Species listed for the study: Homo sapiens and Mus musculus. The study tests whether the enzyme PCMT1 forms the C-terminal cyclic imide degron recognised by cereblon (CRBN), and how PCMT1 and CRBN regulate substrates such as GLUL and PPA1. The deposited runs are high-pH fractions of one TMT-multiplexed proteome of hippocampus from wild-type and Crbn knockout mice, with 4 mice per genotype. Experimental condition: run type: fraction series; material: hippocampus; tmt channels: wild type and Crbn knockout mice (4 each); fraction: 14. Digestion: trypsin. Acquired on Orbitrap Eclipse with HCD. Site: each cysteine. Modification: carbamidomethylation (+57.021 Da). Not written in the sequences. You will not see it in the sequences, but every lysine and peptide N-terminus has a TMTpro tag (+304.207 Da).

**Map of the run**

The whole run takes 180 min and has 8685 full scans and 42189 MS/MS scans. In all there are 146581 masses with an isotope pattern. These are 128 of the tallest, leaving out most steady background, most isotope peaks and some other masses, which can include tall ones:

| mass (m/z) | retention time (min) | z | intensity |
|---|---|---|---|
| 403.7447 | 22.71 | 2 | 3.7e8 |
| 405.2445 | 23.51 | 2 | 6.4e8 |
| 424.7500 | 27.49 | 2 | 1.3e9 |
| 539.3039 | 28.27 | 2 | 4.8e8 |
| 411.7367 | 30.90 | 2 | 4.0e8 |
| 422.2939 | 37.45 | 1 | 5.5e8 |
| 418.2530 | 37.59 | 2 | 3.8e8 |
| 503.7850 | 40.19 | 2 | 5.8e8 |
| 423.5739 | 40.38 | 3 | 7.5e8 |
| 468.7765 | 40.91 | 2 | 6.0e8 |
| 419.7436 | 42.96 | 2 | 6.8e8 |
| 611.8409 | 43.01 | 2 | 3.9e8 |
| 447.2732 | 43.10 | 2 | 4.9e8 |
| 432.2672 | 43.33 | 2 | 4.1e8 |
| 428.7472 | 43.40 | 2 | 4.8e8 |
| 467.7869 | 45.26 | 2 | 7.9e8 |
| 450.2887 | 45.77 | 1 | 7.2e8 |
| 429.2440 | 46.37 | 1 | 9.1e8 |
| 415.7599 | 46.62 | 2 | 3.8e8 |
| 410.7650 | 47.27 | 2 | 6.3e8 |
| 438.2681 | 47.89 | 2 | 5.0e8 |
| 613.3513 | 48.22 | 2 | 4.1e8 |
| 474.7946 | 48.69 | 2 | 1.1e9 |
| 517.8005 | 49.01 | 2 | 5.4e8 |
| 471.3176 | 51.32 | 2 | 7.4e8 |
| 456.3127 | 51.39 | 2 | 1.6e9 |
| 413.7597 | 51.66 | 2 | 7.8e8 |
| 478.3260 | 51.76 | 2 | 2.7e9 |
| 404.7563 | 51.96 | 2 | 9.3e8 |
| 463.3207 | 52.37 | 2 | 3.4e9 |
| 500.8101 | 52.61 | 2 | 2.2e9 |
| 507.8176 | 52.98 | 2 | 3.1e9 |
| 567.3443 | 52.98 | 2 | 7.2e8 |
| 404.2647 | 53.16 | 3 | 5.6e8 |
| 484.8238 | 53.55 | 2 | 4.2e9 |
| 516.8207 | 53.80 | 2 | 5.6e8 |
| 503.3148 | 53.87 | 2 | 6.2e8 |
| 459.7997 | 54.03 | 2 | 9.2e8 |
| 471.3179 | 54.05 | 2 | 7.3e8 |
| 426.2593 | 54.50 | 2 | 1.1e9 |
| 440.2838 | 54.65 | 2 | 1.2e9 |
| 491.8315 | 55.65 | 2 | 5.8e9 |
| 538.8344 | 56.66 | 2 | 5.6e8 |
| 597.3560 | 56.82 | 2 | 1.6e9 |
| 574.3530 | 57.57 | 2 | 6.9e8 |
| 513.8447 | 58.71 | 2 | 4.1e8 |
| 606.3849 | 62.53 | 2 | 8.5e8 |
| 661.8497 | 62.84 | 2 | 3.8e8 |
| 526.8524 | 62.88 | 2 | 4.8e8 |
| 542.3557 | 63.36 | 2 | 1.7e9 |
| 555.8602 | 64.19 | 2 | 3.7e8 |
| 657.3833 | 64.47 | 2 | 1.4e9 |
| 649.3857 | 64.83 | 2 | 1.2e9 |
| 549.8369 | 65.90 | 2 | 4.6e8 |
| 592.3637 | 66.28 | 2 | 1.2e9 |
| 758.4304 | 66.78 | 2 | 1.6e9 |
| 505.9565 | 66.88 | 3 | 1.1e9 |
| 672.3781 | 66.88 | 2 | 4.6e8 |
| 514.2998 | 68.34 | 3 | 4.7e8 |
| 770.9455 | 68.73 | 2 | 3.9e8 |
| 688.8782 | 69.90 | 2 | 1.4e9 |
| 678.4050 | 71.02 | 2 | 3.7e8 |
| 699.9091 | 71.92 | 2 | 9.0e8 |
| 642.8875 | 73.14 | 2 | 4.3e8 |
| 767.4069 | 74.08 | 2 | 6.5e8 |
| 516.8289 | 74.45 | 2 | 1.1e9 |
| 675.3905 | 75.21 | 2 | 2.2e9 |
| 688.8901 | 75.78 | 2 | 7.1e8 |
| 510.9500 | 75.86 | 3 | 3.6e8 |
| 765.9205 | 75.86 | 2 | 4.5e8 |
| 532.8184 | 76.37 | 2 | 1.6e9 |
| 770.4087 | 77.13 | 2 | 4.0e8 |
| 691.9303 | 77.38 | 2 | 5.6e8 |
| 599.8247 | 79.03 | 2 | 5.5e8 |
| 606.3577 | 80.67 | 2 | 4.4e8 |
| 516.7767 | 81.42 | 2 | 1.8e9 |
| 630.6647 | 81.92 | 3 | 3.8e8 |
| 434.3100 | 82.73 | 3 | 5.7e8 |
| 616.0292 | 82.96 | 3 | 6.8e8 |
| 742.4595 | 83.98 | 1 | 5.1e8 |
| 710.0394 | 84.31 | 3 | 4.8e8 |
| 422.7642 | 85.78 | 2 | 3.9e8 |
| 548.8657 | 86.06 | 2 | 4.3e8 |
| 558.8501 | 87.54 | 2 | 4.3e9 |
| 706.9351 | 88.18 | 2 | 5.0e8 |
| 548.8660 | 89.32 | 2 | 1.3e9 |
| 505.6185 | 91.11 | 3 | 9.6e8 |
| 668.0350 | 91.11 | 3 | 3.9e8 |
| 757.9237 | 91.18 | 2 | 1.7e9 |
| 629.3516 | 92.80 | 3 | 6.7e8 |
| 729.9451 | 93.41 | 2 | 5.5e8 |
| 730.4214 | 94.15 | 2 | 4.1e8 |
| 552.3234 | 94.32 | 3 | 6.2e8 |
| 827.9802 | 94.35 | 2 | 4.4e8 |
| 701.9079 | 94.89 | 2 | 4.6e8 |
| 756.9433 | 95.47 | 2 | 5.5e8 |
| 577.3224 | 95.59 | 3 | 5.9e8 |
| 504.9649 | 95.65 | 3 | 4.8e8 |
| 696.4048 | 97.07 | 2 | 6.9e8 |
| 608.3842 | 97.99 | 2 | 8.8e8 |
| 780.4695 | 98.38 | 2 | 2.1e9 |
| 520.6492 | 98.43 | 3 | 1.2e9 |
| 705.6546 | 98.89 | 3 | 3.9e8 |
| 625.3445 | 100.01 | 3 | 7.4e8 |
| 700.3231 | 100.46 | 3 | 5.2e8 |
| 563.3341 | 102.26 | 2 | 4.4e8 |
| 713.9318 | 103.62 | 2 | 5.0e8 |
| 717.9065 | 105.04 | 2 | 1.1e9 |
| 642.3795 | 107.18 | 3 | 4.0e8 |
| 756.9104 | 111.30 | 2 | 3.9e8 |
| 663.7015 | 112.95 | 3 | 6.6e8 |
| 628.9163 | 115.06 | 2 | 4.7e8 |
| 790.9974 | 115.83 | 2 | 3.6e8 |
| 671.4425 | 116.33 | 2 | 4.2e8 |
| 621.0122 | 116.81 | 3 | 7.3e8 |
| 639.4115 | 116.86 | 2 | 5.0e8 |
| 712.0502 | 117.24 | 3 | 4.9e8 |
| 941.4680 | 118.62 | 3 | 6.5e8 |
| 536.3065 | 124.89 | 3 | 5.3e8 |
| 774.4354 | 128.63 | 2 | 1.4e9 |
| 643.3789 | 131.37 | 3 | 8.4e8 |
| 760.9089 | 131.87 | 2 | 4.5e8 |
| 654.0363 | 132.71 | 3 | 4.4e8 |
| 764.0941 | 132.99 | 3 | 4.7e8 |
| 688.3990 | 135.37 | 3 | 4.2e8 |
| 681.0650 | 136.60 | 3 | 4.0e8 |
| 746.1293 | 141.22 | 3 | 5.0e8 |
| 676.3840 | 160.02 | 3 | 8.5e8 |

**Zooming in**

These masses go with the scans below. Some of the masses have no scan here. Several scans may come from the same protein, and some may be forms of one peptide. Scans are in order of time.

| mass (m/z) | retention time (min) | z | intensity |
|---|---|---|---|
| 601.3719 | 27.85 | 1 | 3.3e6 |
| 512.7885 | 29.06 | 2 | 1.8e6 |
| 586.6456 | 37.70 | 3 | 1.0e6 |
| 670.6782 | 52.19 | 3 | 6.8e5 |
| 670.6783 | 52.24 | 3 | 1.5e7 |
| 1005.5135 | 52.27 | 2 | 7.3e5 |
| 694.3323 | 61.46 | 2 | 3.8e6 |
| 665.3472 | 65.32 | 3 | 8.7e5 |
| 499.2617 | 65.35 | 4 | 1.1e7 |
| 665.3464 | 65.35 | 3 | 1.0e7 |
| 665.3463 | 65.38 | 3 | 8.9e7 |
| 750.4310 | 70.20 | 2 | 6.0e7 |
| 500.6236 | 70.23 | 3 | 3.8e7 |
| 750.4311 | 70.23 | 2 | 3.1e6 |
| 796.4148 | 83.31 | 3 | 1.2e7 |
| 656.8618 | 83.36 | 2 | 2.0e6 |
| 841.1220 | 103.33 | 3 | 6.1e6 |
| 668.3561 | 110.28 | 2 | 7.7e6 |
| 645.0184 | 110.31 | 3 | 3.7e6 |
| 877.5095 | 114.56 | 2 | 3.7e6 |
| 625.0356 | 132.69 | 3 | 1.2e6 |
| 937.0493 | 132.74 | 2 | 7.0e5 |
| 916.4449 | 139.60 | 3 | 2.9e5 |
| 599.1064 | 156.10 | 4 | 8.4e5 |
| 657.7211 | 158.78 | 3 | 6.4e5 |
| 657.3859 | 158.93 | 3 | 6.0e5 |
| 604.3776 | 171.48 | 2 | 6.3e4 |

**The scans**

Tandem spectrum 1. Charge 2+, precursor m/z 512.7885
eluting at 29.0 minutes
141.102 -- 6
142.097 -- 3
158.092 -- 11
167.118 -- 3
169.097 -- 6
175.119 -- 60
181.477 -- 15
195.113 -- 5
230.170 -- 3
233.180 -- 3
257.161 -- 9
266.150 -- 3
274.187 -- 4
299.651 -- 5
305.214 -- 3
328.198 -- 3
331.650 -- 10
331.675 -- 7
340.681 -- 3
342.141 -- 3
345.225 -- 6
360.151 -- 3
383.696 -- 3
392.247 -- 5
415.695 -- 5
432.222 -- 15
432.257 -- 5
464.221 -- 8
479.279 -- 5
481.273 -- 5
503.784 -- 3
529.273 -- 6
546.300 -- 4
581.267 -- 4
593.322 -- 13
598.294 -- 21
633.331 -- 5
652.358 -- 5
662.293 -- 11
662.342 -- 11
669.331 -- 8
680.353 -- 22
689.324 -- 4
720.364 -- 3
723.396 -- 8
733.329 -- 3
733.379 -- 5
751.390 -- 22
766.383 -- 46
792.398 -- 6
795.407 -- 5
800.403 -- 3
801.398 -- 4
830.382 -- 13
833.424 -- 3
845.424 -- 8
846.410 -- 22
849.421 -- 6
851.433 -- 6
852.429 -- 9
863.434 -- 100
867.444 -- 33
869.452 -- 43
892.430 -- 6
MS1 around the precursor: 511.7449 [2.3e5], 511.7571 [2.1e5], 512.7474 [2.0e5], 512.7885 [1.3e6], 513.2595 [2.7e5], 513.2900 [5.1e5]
Interpretation: SSNSAVR
Confidence: 0.99
Other candidates: nothing close
Protein: CDGSH iron-sulfur domain-containing protein 1 (Cisd1, Q91WS0)
Marked peaks:
ion	m/z
y1	175.119
y2	274.187
y3	345.225
y4	432.257
y5	546.300
y6	633.331
b1	392.247
b2	479.279
b3	593.322
b4	680.353
b5	751.390
y1-NH3	158.092
y2-NH3	257.161
y3-NH3	328.198
y5-NH3	529.273
b4-H2O	662.342
b5-H2O	733.379
a4	652.358
a5	723.396
parent-H2O²⁺	503.784
int(SNSA)	360.151
whole tag	305.214

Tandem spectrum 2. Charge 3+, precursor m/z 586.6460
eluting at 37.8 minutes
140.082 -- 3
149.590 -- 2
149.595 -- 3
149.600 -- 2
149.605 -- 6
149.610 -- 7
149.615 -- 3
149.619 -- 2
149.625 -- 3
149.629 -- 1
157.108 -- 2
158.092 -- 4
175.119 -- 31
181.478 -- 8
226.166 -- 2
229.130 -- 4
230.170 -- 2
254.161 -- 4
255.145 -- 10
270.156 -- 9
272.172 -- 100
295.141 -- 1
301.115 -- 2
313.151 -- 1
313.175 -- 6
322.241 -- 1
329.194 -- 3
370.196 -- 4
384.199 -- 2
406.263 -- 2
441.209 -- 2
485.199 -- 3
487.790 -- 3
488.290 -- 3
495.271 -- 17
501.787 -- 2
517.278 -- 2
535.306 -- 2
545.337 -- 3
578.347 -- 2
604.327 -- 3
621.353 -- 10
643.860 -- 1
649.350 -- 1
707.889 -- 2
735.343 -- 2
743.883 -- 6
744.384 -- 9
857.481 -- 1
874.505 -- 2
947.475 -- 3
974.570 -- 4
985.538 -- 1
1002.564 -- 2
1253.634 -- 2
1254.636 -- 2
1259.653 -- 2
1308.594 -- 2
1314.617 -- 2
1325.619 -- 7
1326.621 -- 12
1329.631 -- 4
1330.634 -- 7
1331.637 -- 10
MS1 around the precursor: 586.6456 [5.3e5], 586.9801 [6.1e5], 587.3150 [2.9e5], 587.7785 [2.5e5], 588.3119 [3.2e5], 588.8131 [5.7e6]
Interpretation: TRPSQQPSQGDPR
Confidence: 0.90
Other candidates: nothing close
Protein: Calcium/manganese antiporter SLC30A10 (Slc30a10, Q3UVU3)
Marked peaks:
ion	m/z
y1	175.119
y2	272.172
b1	406.263
b5	874.505
b6	1002.564
b6²⁺	501.787
b11²⁺	743.883
y1-H2O	157.108
y1-NH3	158.092
y2-H2O	254.161
y2-NH3	255.145
b2-NH3	545.337
b5-NH3	857.481
b6-NH3	985.538
b9-NH3²⁺	649.350
a6	974.570
int(PSQ-H2O)	295.141
int(QGD)	301.115
int(PSQ)	313.151
int(PSQQ)	441.209
int(PSQGD)	485.199
b11²⁺ M+1	744.384

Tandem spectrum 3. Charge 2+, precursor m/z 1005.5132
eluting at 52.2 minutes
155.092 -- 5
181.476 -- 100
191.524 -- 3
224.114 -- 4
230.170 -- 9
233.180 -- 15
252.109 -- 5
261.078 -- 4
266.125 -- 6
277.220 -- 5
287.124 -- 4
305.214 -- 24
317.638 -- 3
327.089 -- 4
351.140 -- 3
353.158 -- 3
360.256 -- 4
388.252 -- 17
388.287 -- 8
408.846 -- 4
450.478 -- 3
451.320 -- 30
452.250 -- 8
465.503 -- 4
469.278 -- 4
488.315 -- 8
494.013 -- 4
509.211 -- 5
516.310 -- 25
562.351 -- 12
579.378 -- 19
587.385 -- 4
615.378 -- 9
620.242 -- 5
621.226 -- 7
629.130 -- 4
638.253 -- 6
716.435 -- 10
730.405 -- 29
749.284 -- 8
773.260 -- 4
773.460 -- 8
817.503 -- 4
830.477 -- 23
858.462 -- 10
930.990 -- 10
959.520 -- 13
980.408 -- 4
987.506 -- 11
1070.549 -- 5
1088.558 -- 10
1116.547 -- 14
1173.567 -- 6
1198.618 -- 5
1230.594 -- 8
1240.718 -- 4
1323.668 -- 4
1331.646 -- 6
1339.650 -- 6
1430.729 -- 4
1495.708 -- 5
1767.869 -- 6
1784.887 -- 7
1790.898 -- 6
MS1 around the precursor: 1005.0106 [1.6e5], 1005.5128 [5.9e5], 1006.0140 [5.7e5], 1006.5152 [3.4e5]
Interpretation: M[Oxidation]QVDQEEGGHQK
Confidence: 0.99
Other candidates: nothing close
Protein: Heat shock 70 kDa protein 4L (Hspa4l, P48722)
Marked peaks:
ion	m/z
y1	451.320
y2	579.378
y3	716.435
y4	773.460
y5	830.477
y6	959.520
y7	1088.558
y9	1331.646
y10	1430.729
b1	452.250
y2-NH3	562.351
y7-H2O	1070.549
y8-H2O	1198.618
b2-CH4SO	516.310
b3-CH4SO	615.378
b4-CH4SO	730.405
b5-CH4SO	858.462
b6-CH4SO	987.506
b7-CH4SO	1116.547
b8-CH4SO	1173.567
b9-CH4SO	1230.594
b11-CH4SO	1495.708
int(GGH)	252.109
whole tag	305.214

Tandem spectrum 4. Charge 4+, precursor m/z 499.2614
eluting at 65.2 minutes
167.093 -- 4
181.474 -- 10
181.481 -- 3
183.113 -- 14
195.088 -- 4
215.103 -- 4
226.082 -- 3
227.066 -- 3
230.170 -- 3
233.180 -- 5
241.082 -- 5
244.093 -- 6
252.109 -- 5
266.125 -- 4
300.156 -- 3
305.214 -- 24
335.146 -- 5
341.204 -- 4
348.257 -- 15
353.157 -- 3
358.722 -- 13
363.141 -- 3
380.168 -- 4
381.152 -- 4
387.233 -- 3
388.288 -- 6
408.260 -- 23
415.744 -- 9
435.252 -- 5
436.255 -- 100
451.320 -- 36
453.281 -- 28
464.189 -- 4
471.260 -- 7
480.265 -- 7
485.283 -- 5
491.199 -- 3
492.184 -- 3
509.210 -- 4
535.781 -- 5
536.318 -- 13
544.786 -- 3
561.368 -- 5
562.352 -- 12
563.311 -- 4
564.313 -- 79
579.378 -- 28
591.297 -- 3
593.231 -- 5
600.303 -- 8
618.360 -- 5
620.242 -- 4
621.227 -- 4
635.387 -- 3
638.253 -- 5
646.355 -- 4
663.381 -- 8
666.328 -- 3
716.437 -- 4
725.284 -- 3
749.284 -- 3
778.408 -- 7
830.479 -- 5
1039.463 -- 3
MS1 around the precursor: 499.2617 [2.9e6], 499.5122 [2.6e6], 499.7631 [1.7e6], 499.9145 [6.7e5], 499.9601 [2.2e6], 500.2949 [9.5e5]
Against scan 3, the neutral mass is about 16.00 Da lighter. The peaks in common include scan 3's y1, y2, y3 and y5. Moved by the same mass: that scan's b1 to 436.255.
Interpretation: MQVDQEEGGHQK
Confidence: 0.99
Other candidates: nothing close
Protein: Heat shock 70 kDa protein 4L (Hspa4l, P48722)
Marked peaks:
ion	m/z
y1	451.320
y2	579.378
y3	716.437
y3²⁺	358.722
y4²⁺	387.233
y5	830.479
y5²⁺	415.744
y6²⁺	480.265
y7²⁺	544.786
y9²⁺	666.328
b1	436.255
b2	564.313
b3	663.381
b4	778.408
y2-H2O	561.368
y2-NH3	562.352
y6-H2O²⁺	471.260
y7-H2O²⁺	535.781
y8-NH3²⁺	600.303
b3-NH3	646.355
a1	408.260
a2	536.318
a3	635.387
int(GH-CO)	167.093
int(GH)	195.088
int(VD)	215.103
int(DQ)	244.093
int(GGH)	252.109
int(HQ)	266.125
int(GGHQ)	380.168
int(EGGH)	381.152
whole tag	305.214

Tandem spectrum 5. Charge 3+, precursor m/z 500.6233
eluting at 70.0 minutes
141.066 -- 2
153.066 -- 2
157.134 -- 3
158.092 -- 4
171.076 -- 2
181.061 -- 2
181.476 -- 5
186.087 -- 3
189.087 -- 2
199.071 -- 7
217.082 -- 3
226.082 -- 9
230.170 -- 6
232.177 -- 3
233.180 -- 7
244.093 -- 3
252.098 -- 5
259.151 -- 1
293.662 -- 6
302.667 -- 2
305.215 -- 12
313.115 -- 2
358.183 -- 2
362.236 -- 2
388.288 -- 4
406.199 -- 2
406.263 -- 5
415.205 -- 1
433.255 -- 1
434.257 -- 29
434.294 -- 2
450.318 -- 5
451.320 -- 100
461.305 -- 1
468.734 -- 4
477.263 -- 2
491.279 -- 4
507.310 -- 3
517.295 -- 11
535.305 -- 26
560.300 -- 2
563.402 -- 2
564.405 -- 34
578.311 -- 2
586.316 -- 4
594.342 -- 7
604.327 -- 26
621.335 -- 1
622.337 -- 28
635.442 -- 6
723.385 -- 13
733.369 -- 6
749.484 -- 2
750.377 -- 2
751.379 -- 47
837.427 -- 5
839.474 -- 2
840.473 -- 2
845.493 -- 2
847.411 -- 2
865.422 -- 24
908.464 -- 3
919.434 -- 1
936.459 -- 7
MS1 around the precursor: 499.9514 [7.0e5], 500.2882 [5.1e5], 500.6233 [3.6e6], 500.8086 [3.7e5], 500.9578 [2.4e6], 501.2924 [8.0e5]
Interpretation: ETSENALK
Confidence: 0.99
Other candidates: nothing close
Protein: Heat shock 70 kDa protein 4L (Hspa4l, P48722)
Marked peaks:
ion	m/z
y1	451.320
y2	564.405
y3	635.442
y4	749.484
b1	434.257
b2	535.305
b3	622.337
b4	751.379
b5	865.422
b6	936.459
y1-NH3	434.294
b2-H2O	517.295
b3-H2O	604.327
b4-H2O	733.369
b5-H2O	847.411
b6-NH3	919.434
a1	406.263
a2	507.310
a3	594.342
a4	723.385
a5	837.427
a6	908.464
int(NA-CO)	158.092
int(TS-H2O)	171.076
int(NA)	186.087
int(TS)	189.087
int(SE-H2O)	199.071
int(SE)	217.082
int(EN-H2O)	226.082
int(EN)	244.093
whole tag	305.215

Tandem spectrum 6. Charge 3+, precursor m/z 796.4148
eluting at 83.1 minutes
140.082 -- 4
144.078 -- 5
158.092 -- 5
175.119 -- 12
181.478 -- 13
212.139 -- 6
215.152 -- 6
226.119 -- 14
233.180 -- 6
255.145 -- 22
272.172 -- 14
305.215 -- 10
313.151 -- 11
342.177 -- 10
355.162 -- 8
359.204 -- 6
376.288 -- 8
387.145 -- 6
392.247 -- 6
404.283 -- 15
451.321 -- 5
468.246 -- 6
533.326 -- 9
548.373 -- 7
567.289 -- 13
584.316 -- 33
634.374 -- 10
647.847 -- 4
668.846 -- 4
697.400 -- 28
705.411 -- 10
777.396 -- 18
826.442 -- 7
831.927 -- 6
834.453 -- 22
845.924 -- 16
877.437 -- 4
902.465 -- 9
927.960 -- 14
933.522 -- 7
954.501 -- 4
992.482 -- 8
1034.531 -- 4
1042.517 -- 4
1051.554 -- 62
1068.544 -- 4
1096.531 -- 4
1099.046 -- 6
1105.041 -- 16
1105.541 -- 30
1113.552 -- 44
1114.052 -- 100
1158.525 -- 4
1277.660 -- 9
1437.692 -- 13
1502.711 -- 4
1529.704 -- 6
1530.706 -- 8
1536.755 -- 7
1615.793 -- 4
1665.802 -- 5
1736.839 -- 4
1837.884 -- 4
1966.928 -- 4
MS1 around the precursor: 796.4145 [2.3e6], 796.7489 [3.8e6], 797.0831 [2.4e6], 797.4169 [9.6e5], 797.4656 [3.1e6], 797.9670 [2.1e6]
Interpretation: VETAEVCSRPQELPQSPR
Confidence: 0.99
Other candidates: nothing close
Protein: Ubiquitin carboxyl-terminal hydrolase MINDY-1 (Mindy1, Q76LS9)
Marked peaks:
ion	m/z
y1	175.119
y2	272.172
y3	359.204
y5	584.316
y6	697.400
y7	826.442
y8	954.501
y9	1051.554
y11²⁺	647.847
y13²⁺	777.396
y15²⁺	877.437
y16²⁺	927.960
y17²⁺	992.482
b1	404.283
b2	533.326
b3	634.374
b4	705.411
b5	834.453
b6	933.522
b9²⁺	668.846
b12²⁺	845.924
b13²⁺	902.465
y1-NH3	158.092
y2-NH3	255.145
y3-NH3	342.177
y5-NH3	567.289
y9-NH3	1034.531
y11-NH3	1277.660
y12-NH3	1437.692
y13-NH3	1536.755
y14-NH3	1665.802
y15-NH3	1736.839
y16-NH3	1837.884
y17-NH3	1966.928
a1	376.288
int(PQ)	226.119
int(PQS)	313.151
int(PQE)	355.162
int(PQEL)	468.246
whole tag	305.215

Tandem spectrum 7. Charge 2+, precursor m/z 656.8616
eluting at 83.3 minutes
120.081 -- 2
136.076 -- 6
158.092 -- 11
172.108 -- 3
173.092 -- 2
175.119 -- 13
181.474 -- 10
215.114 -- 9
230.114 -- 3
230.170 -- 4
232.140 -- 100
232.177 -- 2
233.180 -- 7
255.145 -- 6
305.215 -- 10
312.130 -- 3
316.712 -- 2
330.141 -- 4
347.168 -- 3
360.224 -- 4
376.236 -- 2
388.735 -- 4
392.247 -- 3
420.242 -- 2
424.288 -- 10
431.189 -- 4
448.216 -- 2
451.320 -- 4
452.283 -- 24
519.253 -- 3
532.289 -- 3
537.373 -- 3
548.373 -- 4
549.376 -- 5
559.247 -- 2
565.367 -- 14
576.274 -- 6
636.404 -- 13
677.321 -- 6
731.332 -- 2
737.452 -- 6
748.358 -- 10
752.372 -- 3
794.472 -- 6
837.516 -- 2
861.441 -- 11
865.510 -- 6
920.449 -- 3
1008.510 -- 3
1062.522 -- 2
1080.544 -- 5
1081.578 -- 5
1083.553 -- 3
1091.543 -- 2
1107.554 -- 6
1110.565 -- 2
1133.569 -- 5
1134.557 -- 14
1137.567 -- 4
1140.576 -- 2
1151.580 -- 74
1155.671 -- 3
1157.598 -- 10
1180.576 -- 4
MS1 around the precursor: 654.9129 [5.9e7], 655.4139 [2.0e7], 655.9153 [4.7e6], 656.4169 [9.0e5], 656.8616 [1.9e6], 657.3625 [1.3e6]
Interpretation: FLATGATDGR
Confidence: 0.99
Other candidates: nothing close
Protein: Transcription initiation factor TFIID subunit 5 (Taf5, Q8C092)
Marked peaks:
ion	m/z
y1	175.119
y2	232.140
y3	347.168
y4	448.216
y5	519.253
y6	576.274
y7	677.321
y8	748.358
y9	861.441
b1	452.283
b2	565.367
b3	636.404
b4	737.452
b5	794.472
b6	865.510
b8	1081.578
y1-NH3	158.092
y2-NH3	215.114
y3-NH3	330.141
y4-NH3	431.189
y6-NH3	559.247
y8-NH3	731.332
a1	424.288
a2	537.373
a6	837.516
int(AT)	173.092
int(ATG)	230.114
F immonium	120.081
whole tag	305.215

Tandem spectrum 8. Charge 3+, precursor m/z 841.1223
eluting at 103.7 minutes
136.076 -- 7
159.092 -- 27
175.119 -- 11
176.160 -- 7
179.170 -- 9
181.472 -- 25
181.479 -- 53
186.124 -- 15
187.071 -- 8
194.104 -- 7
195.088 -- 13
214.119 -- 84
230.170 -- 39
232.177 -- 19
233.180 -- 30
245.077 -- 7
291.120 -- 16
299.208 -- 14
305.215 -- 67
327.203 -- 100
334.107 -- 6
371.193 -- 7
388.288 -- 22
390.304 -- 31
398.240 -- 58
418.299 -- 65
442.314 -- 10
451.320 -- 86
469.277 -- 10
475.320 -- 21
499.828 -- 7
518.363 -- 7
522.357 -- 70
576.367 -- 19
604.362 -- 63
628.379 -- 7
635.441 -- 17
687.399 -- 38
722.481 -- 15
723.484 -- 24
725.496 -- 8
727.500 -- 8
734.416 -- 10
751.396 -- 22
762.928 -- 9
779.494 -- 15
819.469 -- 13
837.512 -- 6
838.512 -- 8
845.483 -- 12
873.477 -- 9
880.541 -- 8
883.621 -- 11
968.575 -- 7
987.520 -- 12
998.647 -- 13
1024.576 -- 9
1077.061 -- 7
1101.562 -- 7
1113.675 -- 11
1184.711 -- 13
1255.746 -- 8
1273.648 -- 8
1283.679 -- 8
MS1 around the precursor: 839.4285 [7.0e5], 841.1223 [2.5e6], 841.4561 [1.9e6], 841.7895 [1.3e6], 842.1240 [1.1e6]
Interpretation: no confident match

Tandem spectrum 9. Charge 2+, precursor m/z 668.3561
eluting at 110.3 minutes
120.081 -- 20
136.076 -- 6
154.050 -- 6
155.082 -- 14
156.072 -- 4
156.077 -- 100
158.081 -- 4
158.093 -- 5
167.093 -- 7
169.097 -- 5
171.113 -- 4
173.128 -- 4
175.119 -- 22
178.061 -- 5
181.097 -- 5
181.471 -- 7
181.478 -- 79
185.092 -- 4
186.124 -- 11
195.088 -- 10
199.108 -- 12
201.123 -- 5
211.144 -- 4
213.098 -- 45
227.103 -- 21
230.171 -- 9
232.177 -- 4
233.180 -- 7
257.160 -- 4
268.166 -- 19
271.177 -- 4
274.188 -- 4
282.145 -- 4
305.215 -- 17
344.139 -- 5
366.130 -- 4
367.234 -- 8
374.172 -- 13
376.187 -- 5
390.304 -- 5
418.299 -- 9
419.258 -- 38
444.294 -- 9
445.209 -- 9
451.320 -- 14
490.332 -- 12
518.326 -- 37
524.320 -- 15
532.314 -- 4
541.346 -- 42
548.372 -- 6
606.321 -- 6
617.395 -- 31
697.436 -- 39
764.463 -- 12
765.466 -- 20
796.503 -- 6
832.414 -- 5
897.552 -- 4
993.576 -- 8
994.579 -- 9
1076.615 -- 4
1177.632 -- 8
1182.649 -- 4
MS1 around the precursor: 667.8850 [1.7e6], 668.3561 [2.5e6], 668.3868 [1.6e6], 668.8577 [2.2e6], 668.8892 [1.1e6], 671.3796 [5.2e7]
Interpretation: NVVFIDMGH
Confidence: 0.99
Other candidates: nothing close
Protein: Heat shock 70 kDa protein 4L (Hspa4l, P48722)
Marked peaks:
ion	m/z
y1	156.077
y2	213.098
y3	344.139
b1	419.258
b2	518.326
b3	617.395
b4	764.463
y2-H2O	195.088
a2	490.332
int(FID)	376.187
F immonium	120.081
whole tag	305.215

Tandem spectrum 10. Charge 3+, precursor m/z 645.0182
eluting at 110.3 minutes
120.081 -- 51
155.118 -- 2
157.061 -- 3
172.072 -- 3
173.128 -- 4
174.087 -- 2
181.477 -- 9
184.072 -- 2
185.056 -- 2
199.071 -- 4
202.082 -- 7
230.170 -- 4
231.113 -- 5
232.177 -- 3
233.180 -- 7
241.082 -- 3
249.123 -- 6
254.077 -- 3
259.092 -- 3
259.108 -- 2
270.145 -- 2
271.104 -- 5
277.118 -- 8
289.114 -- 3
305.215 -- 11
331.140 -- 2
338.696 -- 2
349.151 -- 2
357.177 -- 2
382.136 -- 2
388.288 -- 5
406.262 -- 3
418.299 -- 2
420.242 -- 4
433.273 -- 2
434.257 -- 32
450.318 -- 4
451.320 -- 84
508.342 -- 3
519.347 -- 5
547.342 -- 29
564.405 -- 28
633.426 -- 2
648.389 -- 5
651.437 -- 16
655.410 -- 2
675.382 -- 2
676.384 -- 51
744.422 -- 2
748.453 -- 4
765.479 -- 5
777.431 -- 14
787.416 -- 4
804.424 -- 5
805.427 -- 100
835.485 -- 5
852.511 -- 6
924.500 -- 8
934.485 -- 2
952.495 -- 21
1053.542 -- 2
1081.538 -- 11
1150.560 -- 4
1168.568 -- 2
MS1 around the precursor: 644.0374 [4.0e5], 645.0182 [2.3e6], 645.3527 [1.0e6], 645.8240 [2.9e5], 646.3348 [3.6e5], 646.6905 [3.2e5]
Interpretation: EIEEFESNSLK
Confidence: 0.99
Other candidates: nothing close
Protein: Dual specificity calcium/calmodulin-dependent 3',5'-cyclic nucleotide phosphodiesterase 1C (Pde1c, Q64338)
Marked peaks:
ion	m/z
y1	451.320
y2	564.405
y3	651.437
y4	765.479
y5	852.511
b1	434.257
b2	547.342
b3	676.384
b4	805.427
b5	952.495
b6	1081.538
b7	1168.568
y3-H2O	633.426
y4-NH3	748.453
y5-NH3	835.485
b4-H2O	787.416
b5-H2O	934.485
b7-H2O	1150.560
a1	406.262
a2	519.347
a3	648.389
a4	777.431
a5	924.500
a6	1053.542
int(SN-CO)	174.087
int(SN-H2O)	184.072
int(SN)	202.082
int(EE-H2O)	241.082
int(EF-CO)	249.123
int(EE)	259.092
int(EF-H2O)	259.108
int(SNS-H2O)	271.104
int(EF)	277.118
int(SNS)	289.114
F immonium	120.081
whole tag	305.215

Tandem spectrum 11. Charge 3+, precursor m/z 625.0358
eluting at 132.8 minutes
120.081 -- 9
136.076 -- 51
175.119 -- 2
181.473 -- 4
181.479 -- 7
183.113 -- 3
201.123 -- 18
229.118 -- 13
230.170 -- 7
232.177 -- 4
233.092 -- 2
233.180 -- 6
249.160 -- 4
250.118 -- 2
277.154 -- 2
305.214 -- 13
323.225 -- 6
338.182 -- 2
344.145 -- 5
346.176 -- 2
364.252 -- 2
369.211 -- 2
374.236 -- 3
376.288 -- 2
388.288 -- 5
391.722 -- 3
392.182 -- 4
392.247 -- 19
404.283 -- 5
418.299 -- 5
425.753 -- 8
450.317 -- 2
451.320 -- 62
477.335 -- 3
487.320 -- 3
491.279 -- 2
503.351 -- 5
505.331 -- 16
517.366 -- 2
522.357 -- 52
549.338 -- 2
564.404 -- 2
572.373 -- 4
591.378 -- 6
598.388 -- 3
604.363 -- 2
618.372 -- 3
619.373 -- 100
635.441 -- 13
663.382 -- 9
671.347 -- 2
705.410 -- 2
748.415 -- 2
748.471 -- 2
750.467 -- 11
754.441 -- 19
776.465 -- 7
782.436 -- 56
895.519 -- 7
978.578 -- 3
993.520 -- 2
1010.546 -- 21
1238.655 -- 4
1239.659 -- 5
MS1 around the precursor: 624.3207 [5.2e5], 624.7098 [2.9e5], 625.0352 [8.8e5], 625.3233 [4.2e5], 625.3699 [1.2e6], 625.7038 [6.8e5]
Interpretation: SLNYIDLDLAK
Confidence: 0.99
Other candidates: nothing close
Protein: Insulin receptor substrate 1 (Irs1, P35569)
Marked peaks:
ion	m/z
y1	451.320
y2	522.357
y3	635.441
y4	750.467
y6	978.578
b1	392.247
b2	505.331
b3	619.373
b4	782.436
b5	895.519
b6	1010.546
b8	1238.655
b2-H2O	487.320
b6-NH3	993.520
a1	364.252
a2	477.335
a3	591.378
a4	754.441
int(ID-CO)	201.123
int(ID)	229.118
int(YI-CO)	249.160
int(YI)	277.154
int(DLD)	344.145
int(YID)	392.182
Y immonium	136.076
whole tag	305.214
b8 M+1	1239.659

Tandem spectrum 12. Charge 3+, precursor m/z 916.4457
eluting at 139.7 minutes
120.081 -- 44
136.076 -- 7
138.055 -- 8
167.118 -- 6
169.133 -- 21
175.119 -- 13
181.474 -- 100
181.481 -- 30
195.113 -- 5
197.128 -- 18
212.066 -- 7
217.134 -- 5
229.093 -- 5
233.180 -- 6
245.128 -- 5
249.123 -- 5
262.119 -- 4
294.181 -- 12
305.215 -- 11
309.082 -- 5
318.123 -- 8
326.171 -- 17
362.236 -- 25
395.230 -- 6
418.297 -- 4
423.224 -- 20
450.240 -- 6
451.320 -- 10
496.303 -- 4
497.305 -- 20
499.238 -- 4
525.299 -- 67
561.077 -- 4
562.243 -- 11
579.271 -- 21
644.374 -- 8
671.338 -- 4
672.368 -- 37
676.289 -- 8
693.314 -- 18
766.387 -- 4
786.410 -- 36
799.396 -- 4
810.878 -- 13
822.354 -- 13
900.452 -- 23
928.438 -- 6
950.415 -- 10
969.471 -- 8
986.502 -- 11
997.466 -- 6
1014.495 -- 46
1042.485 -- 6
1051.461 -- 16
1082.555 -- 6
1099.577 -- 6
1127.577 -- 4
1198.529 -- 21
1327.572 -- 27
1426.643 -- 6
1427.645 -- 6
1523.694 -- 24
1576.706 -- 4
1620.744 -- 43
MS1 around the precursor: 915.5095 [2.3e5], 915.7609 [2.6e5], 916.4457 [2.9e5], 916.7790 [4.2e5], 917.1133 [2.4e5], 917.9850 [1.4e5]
Interpretation: GYFNNNIPPVEFTQENPFCR
Confidence: 0.99
Other candidates: nothing close
Protein: Nuclear pore complex protein Nup54 (Nup54, Q8BTS4)
Marked peaks:
ion	m/z
y1	175.119
y4	579.271
y5	693.314
y6	822.354
y7	950.415
y8	1051.461
y9	1198.529
y10	1327.572
y11	1426.643
y12	1523.694
y13	1620.744
y13²⁺	810.878
b1	362.236
b2	525.299
b3	672.368
b4	786.410
b5	900.452
b6	1014.495
b7	1127.577
y2-NH3	318.123
y4-NH3	562.243
y5-NH3	676.289
b6-NH3	997.466
a2	497.305
a3	644.374
a6	986.502
int(PP-CO)	167.118
int(PV-CO)	169.133
int(PP)	195.113
int(PV)	197.128
int(PF-CO)	217.134
int(NN)	229.093
int(PF)	245.128
int(FT)	249.123
int(FN)	262.119
int(PPV)	294.181
int(PVE)	326.171
int(PPVE)	423.224
int(PPVEFT)	671.338
F immonium	120.081
Y immonium	136.076
whole tag	305.215
y11 M+1	1427.645

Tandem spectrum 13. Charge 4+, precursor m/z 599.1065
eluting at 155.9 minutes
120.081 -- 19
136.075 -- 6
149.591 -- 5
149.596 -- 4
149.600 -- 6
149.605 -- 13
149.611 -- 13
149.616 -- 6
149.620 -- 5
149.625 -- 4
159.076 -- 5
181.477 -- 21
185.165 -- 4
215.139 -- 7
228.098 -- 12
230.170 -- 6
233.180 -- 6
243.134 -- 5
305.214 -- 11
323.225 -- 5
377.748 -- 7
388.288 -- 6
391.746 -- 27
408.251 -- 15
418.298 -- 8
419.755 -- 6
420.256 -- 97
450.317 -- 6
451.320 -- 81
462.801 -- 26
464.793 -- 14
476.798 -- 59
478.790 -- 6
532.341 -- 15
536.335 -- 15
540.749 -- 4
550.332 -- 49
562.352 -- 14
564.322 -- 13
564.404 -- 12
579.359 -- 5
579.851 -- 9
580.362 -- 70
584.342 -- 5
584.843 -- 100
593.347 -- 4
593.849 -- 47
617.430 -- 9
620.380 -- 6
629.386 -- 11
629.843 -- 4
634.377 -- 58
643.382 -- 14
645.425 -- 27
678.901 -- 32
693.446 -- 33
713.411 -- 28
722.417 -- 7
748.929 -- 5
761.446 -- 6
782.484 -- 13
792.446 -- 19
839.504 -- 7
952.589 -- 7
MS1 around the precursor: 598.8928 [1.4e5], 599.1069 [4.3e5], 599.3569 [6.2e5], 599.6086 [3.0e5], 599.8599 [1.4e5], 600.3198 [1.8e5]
Interpretation: INIHGIFSVASASVIEK
Confidence: 0.99
Other candidates: nothing close
Protein: Heat shock 70 kDa protein 4L (Hspa4l, P48722)
Marked peaks:
ion	m/z
y1	451.320
y2	580.362
y3	693.446
b1	418.298
b2	532.341
b3	645.425
b4	782.484
b4²⁺	391.746
b5	839.504
b5²⁺	420.256
b6	952.589
b6²⁺	476.798
b7²⁺	550.332
b8²⁺	593.849
b9²⁺	643.382
b10²⁺	678.901
b11²⁺	722.417
y2-H2O	562.352
b8-H2O²⁺	584.843
b9-H2O²⁺	634.377
b11-H2O²⁺	713.411
b12-H2O²⁺	748.929
b13-H2O²⁺	792.446
a3	617.430
int(AS)	159.076
int(IE-CO)	215.139
int(IE)	243.134
F immonium	120.081
whole tag	305.214

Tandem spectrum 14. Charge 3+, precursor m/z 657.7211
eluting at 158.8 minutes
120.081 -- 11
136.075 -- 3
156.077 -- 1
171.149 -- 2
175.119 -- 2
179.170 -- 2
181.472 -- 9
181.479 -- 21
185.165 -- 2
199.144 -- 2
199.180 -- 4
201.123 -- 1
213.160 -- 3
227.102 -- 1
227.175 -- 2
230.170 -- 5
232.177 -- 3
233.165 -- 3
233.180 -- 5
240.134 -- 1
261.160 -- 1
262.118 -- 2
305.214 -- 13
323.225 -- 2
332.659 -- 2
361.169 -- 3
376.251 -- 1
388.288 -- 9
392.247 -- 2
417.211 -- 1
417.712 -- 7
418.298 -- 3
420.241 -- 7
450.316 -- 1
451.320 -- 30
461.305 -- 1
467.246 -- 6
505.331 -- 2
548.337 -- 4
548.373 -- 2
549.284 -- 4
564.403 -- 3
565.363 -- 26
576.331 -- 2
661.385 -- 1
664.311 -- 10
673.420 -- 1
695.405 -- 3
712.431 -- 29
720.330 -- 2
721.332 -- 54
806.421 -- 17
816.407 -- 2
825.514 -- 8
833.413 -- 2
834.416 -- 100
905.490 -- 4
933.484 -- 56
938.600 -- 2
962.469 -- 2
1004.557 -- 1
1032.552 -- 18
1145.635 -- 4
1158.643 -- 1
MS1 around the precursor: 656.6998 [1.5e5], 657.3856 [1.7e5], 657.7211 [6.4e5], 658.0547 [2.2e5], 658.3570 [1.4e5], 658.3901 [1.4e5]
Interpretation: DEDGLVVLIFNK via the M+1 peak
Confidence: 0.99
Other candidates: nothing close
Protein: Nuclear pore complex protein Nup54 (Nup54, Q8BTS4)
Marked peaks:
ion	m/z
y1	451.320
y2	565.363
y3	712.431
y4	825.514
y5	938.600
b1	420.241
b2	549.284
b3	664.311
b4	721.332
b5	834.416
b6	933.484
b7	1032.552
b8	1145.635
y2-NH3	548.337
y3-NH3	695.405
b5-H2O	816.407
a1	392.247
a5	806.421
a6	905.490
a7	1004.557
int(VV-CO)	171.149
int(LV-CO)	185.165
int(VV)	199.144
int(LI-CO)	199.180
int(LV)	213.160
int(LI)	227.175
int(IF-CO)	233.165
int(IF)	261.160
int(FN)	262.118
F immonium	120.081
whole tag	305.214

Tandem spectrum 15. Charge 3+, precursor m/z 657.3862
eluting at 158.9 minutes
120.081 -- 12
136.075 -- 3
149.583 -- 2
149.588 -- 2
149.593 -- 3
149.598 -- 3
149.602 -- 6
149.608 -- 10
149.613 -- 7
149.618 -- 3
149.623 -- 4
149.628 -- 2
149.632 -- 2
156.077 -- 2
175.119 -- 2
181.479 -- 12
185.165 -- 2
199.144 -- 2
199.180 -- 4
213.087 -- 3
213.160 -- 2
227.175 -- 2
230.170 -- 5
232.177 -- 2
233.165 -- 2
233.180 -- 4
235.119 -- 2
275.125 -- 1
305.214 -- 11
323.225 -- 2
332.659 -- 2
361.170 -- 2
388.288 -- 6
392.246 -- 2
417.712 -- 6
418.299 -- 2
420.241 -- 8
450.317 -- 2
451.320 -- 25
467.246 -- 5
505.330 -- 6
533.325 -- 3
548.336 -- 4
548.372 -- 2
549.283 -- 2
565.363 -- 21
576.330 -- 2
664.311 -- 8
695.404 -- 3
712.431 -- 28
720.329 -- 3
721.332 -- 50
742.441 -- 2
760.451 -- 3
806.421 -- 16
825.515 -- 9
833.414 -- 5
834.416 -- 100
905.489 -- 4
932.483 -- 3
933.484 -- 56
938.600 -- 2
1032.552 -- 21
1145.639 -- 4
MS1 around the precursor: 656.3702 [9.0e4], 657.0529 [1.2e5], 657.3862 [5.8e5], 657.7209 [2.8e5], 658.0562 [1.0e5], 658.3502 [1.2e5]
Interpretation: DEDGLVVLIFNK
Confidence: 0.99
Other candidates: nothing close
Protein: Nuclear pore complex protein Nup54 (Nup54, Q8BTS4)
Marked peaks:
ion	m/z
y1	451.320
y2	565.363
y3	712.431
y4	825.515
y5	938.600
b1	420.241
b2	549.283
b3	664.311
b4	721.332
b5	834.416
b6	933.484
b7	1032.552
b8	1145.639
y2-NH3	548.336
y3-NH3	695.404
a1	392.246
a5	806.421
a6	905.489
int(LV-CO)	185.165
int(VV)	199.144
int(LI-CO)	199.180
int(LV)	213.160
int(LI)	227.175
F immonium	120.081
whole tag	305.214

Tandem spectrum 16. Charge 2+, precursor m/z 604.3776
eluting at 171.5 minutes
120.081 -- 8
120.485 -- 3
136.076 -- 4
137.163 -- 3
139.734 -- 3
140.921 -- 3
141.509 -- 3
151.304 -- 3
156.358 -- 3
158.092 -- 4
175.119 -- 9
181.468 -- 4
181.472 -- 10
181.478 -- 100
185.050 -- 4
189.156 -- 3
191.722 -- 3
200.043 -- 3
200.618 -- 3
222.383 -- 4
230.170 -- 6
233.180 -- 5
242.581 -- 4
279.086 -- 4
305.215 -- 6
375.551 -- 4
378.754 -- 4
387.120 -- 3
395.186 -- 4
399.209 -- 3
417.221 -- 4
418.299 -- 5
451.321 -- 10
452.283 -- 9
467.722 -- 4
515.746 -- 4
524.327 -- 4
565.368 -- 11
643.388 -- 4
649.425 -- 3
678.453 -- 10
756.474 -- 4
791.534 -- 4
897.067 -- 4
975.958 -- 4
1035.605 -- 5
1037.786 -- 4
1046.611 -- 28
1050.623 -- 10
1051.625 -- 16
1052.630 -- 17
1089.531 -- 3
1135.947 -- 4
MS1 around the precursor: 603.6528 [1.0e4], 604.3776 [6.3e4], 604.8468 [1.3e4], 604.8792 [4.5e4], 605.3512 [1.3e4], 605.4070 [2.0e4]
Interpretation: FILIQNR
Confidence: 0.98
Other candidates: nothing close
Protein: AP-2 complex subunit sigma (Ap2s1, P62743)
Marked peaks:
ion	m/z
y1	175.119
y3	417.221
y5	643.388
y6	756.474
b1	452.283
b2	565.368
b3	678.453
b4	791.534
y1-NH3	158.092
y3-H2O	399.209
F immonium	120.081
whole tag	305.215

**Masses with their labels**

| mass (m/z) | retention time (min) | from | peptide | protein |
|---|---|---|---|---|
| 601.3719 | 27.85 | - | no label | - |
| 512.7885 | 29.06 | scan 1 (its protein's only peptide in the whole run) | SSNSAVR | Cisd1 (rests on one peptide) |
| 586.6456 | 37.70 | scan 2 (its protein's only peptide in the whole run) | TRPSQQPSQGDPR | Slc30a10 (rests on one peptide) |
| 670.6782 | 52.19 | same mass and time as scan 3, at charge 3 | M[Oxidation]QVDQEEGGHQK | Hspa4l |
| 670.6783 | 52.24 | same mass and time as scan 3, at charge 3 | M[Oxidation]QVDQEEGGHQK | Hspa4l |
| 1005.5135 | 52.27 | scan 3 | M[Oxidation]QVDQEEGGHQK | Hspa4l |
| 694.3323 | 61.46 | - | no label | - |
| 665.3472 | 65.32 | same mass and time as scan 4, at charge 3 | MQVDQEEGGHQK | Hspa4l |
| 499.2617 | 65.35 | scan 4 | MQVDQEEGGHQK | Hspa4l |
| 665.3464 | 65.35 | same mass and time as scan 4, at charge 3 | MQVDQEEGGHQK | Hspa4l |
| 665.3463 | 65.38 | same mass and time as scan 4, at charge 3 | MQVDQEEGGHQK | Hspa4l |
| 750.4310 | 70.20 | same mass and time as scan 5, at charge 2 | ETSENALK | Hspa4l |
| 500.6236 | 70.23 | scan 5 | ETSENALK | Hspa4l |
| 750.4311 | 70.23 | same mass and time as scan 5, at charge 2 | ETSENALK | Hspa4l |
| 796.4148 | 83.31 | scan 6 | VETAEVCSRPQELPQSPR | Mindy1 |
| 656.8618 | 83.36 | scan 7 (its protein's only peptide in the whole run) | FLATGATDGR | Taf5 (rests on one peptide) |
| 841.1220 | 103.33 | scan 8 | no label | - |
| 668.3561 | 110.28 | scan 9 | NVVFIDMGH | Hspa4l |
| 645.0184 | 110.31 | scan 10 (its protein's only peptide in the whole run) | EIEEFESNSLK | Pde1c (rests on one peptide) |
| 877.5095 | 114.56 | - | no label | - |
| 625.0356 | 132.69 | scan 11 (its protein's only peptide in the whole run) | SLNYIDLDLAK | Irs1 (rests on one peptide) |
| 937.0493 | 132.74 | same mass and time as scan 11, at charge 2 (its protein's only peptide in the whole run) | SLNYIDLDLAK | Irs1 (rests on one peptide) |
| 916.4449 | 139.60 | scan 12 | GYFNNNIPPVEFTQENPFCR | Nup54 |
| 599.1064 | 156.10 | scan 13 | INIHGIFSVASASVIEK | Hspa4l |
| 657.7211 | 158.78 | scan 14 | DEDGLVVLIFNK via the M+1 peak | Nup54 |
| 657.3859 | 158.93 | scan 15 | DEDGLVVLIFNK | Nup54 |
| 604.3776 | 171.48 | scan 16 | FILIQNR | Ap2s1 |

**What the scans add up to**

- Scans 3, 4, 5, 9 and 13: 4 peptides of Heat shock 70 kDa protein 4L (Hspa4l, P48722). These scans cover residues 127-134, 197-205, 484-500 and 528-539 of its 838 residues.
- Scans 12, 14 and 15: 2 peptides of Nuclear pore complex protein Nup54 (Nup54, Q8BTS4). These scans cover residues 156-175 and 189-200 of its 510 residues.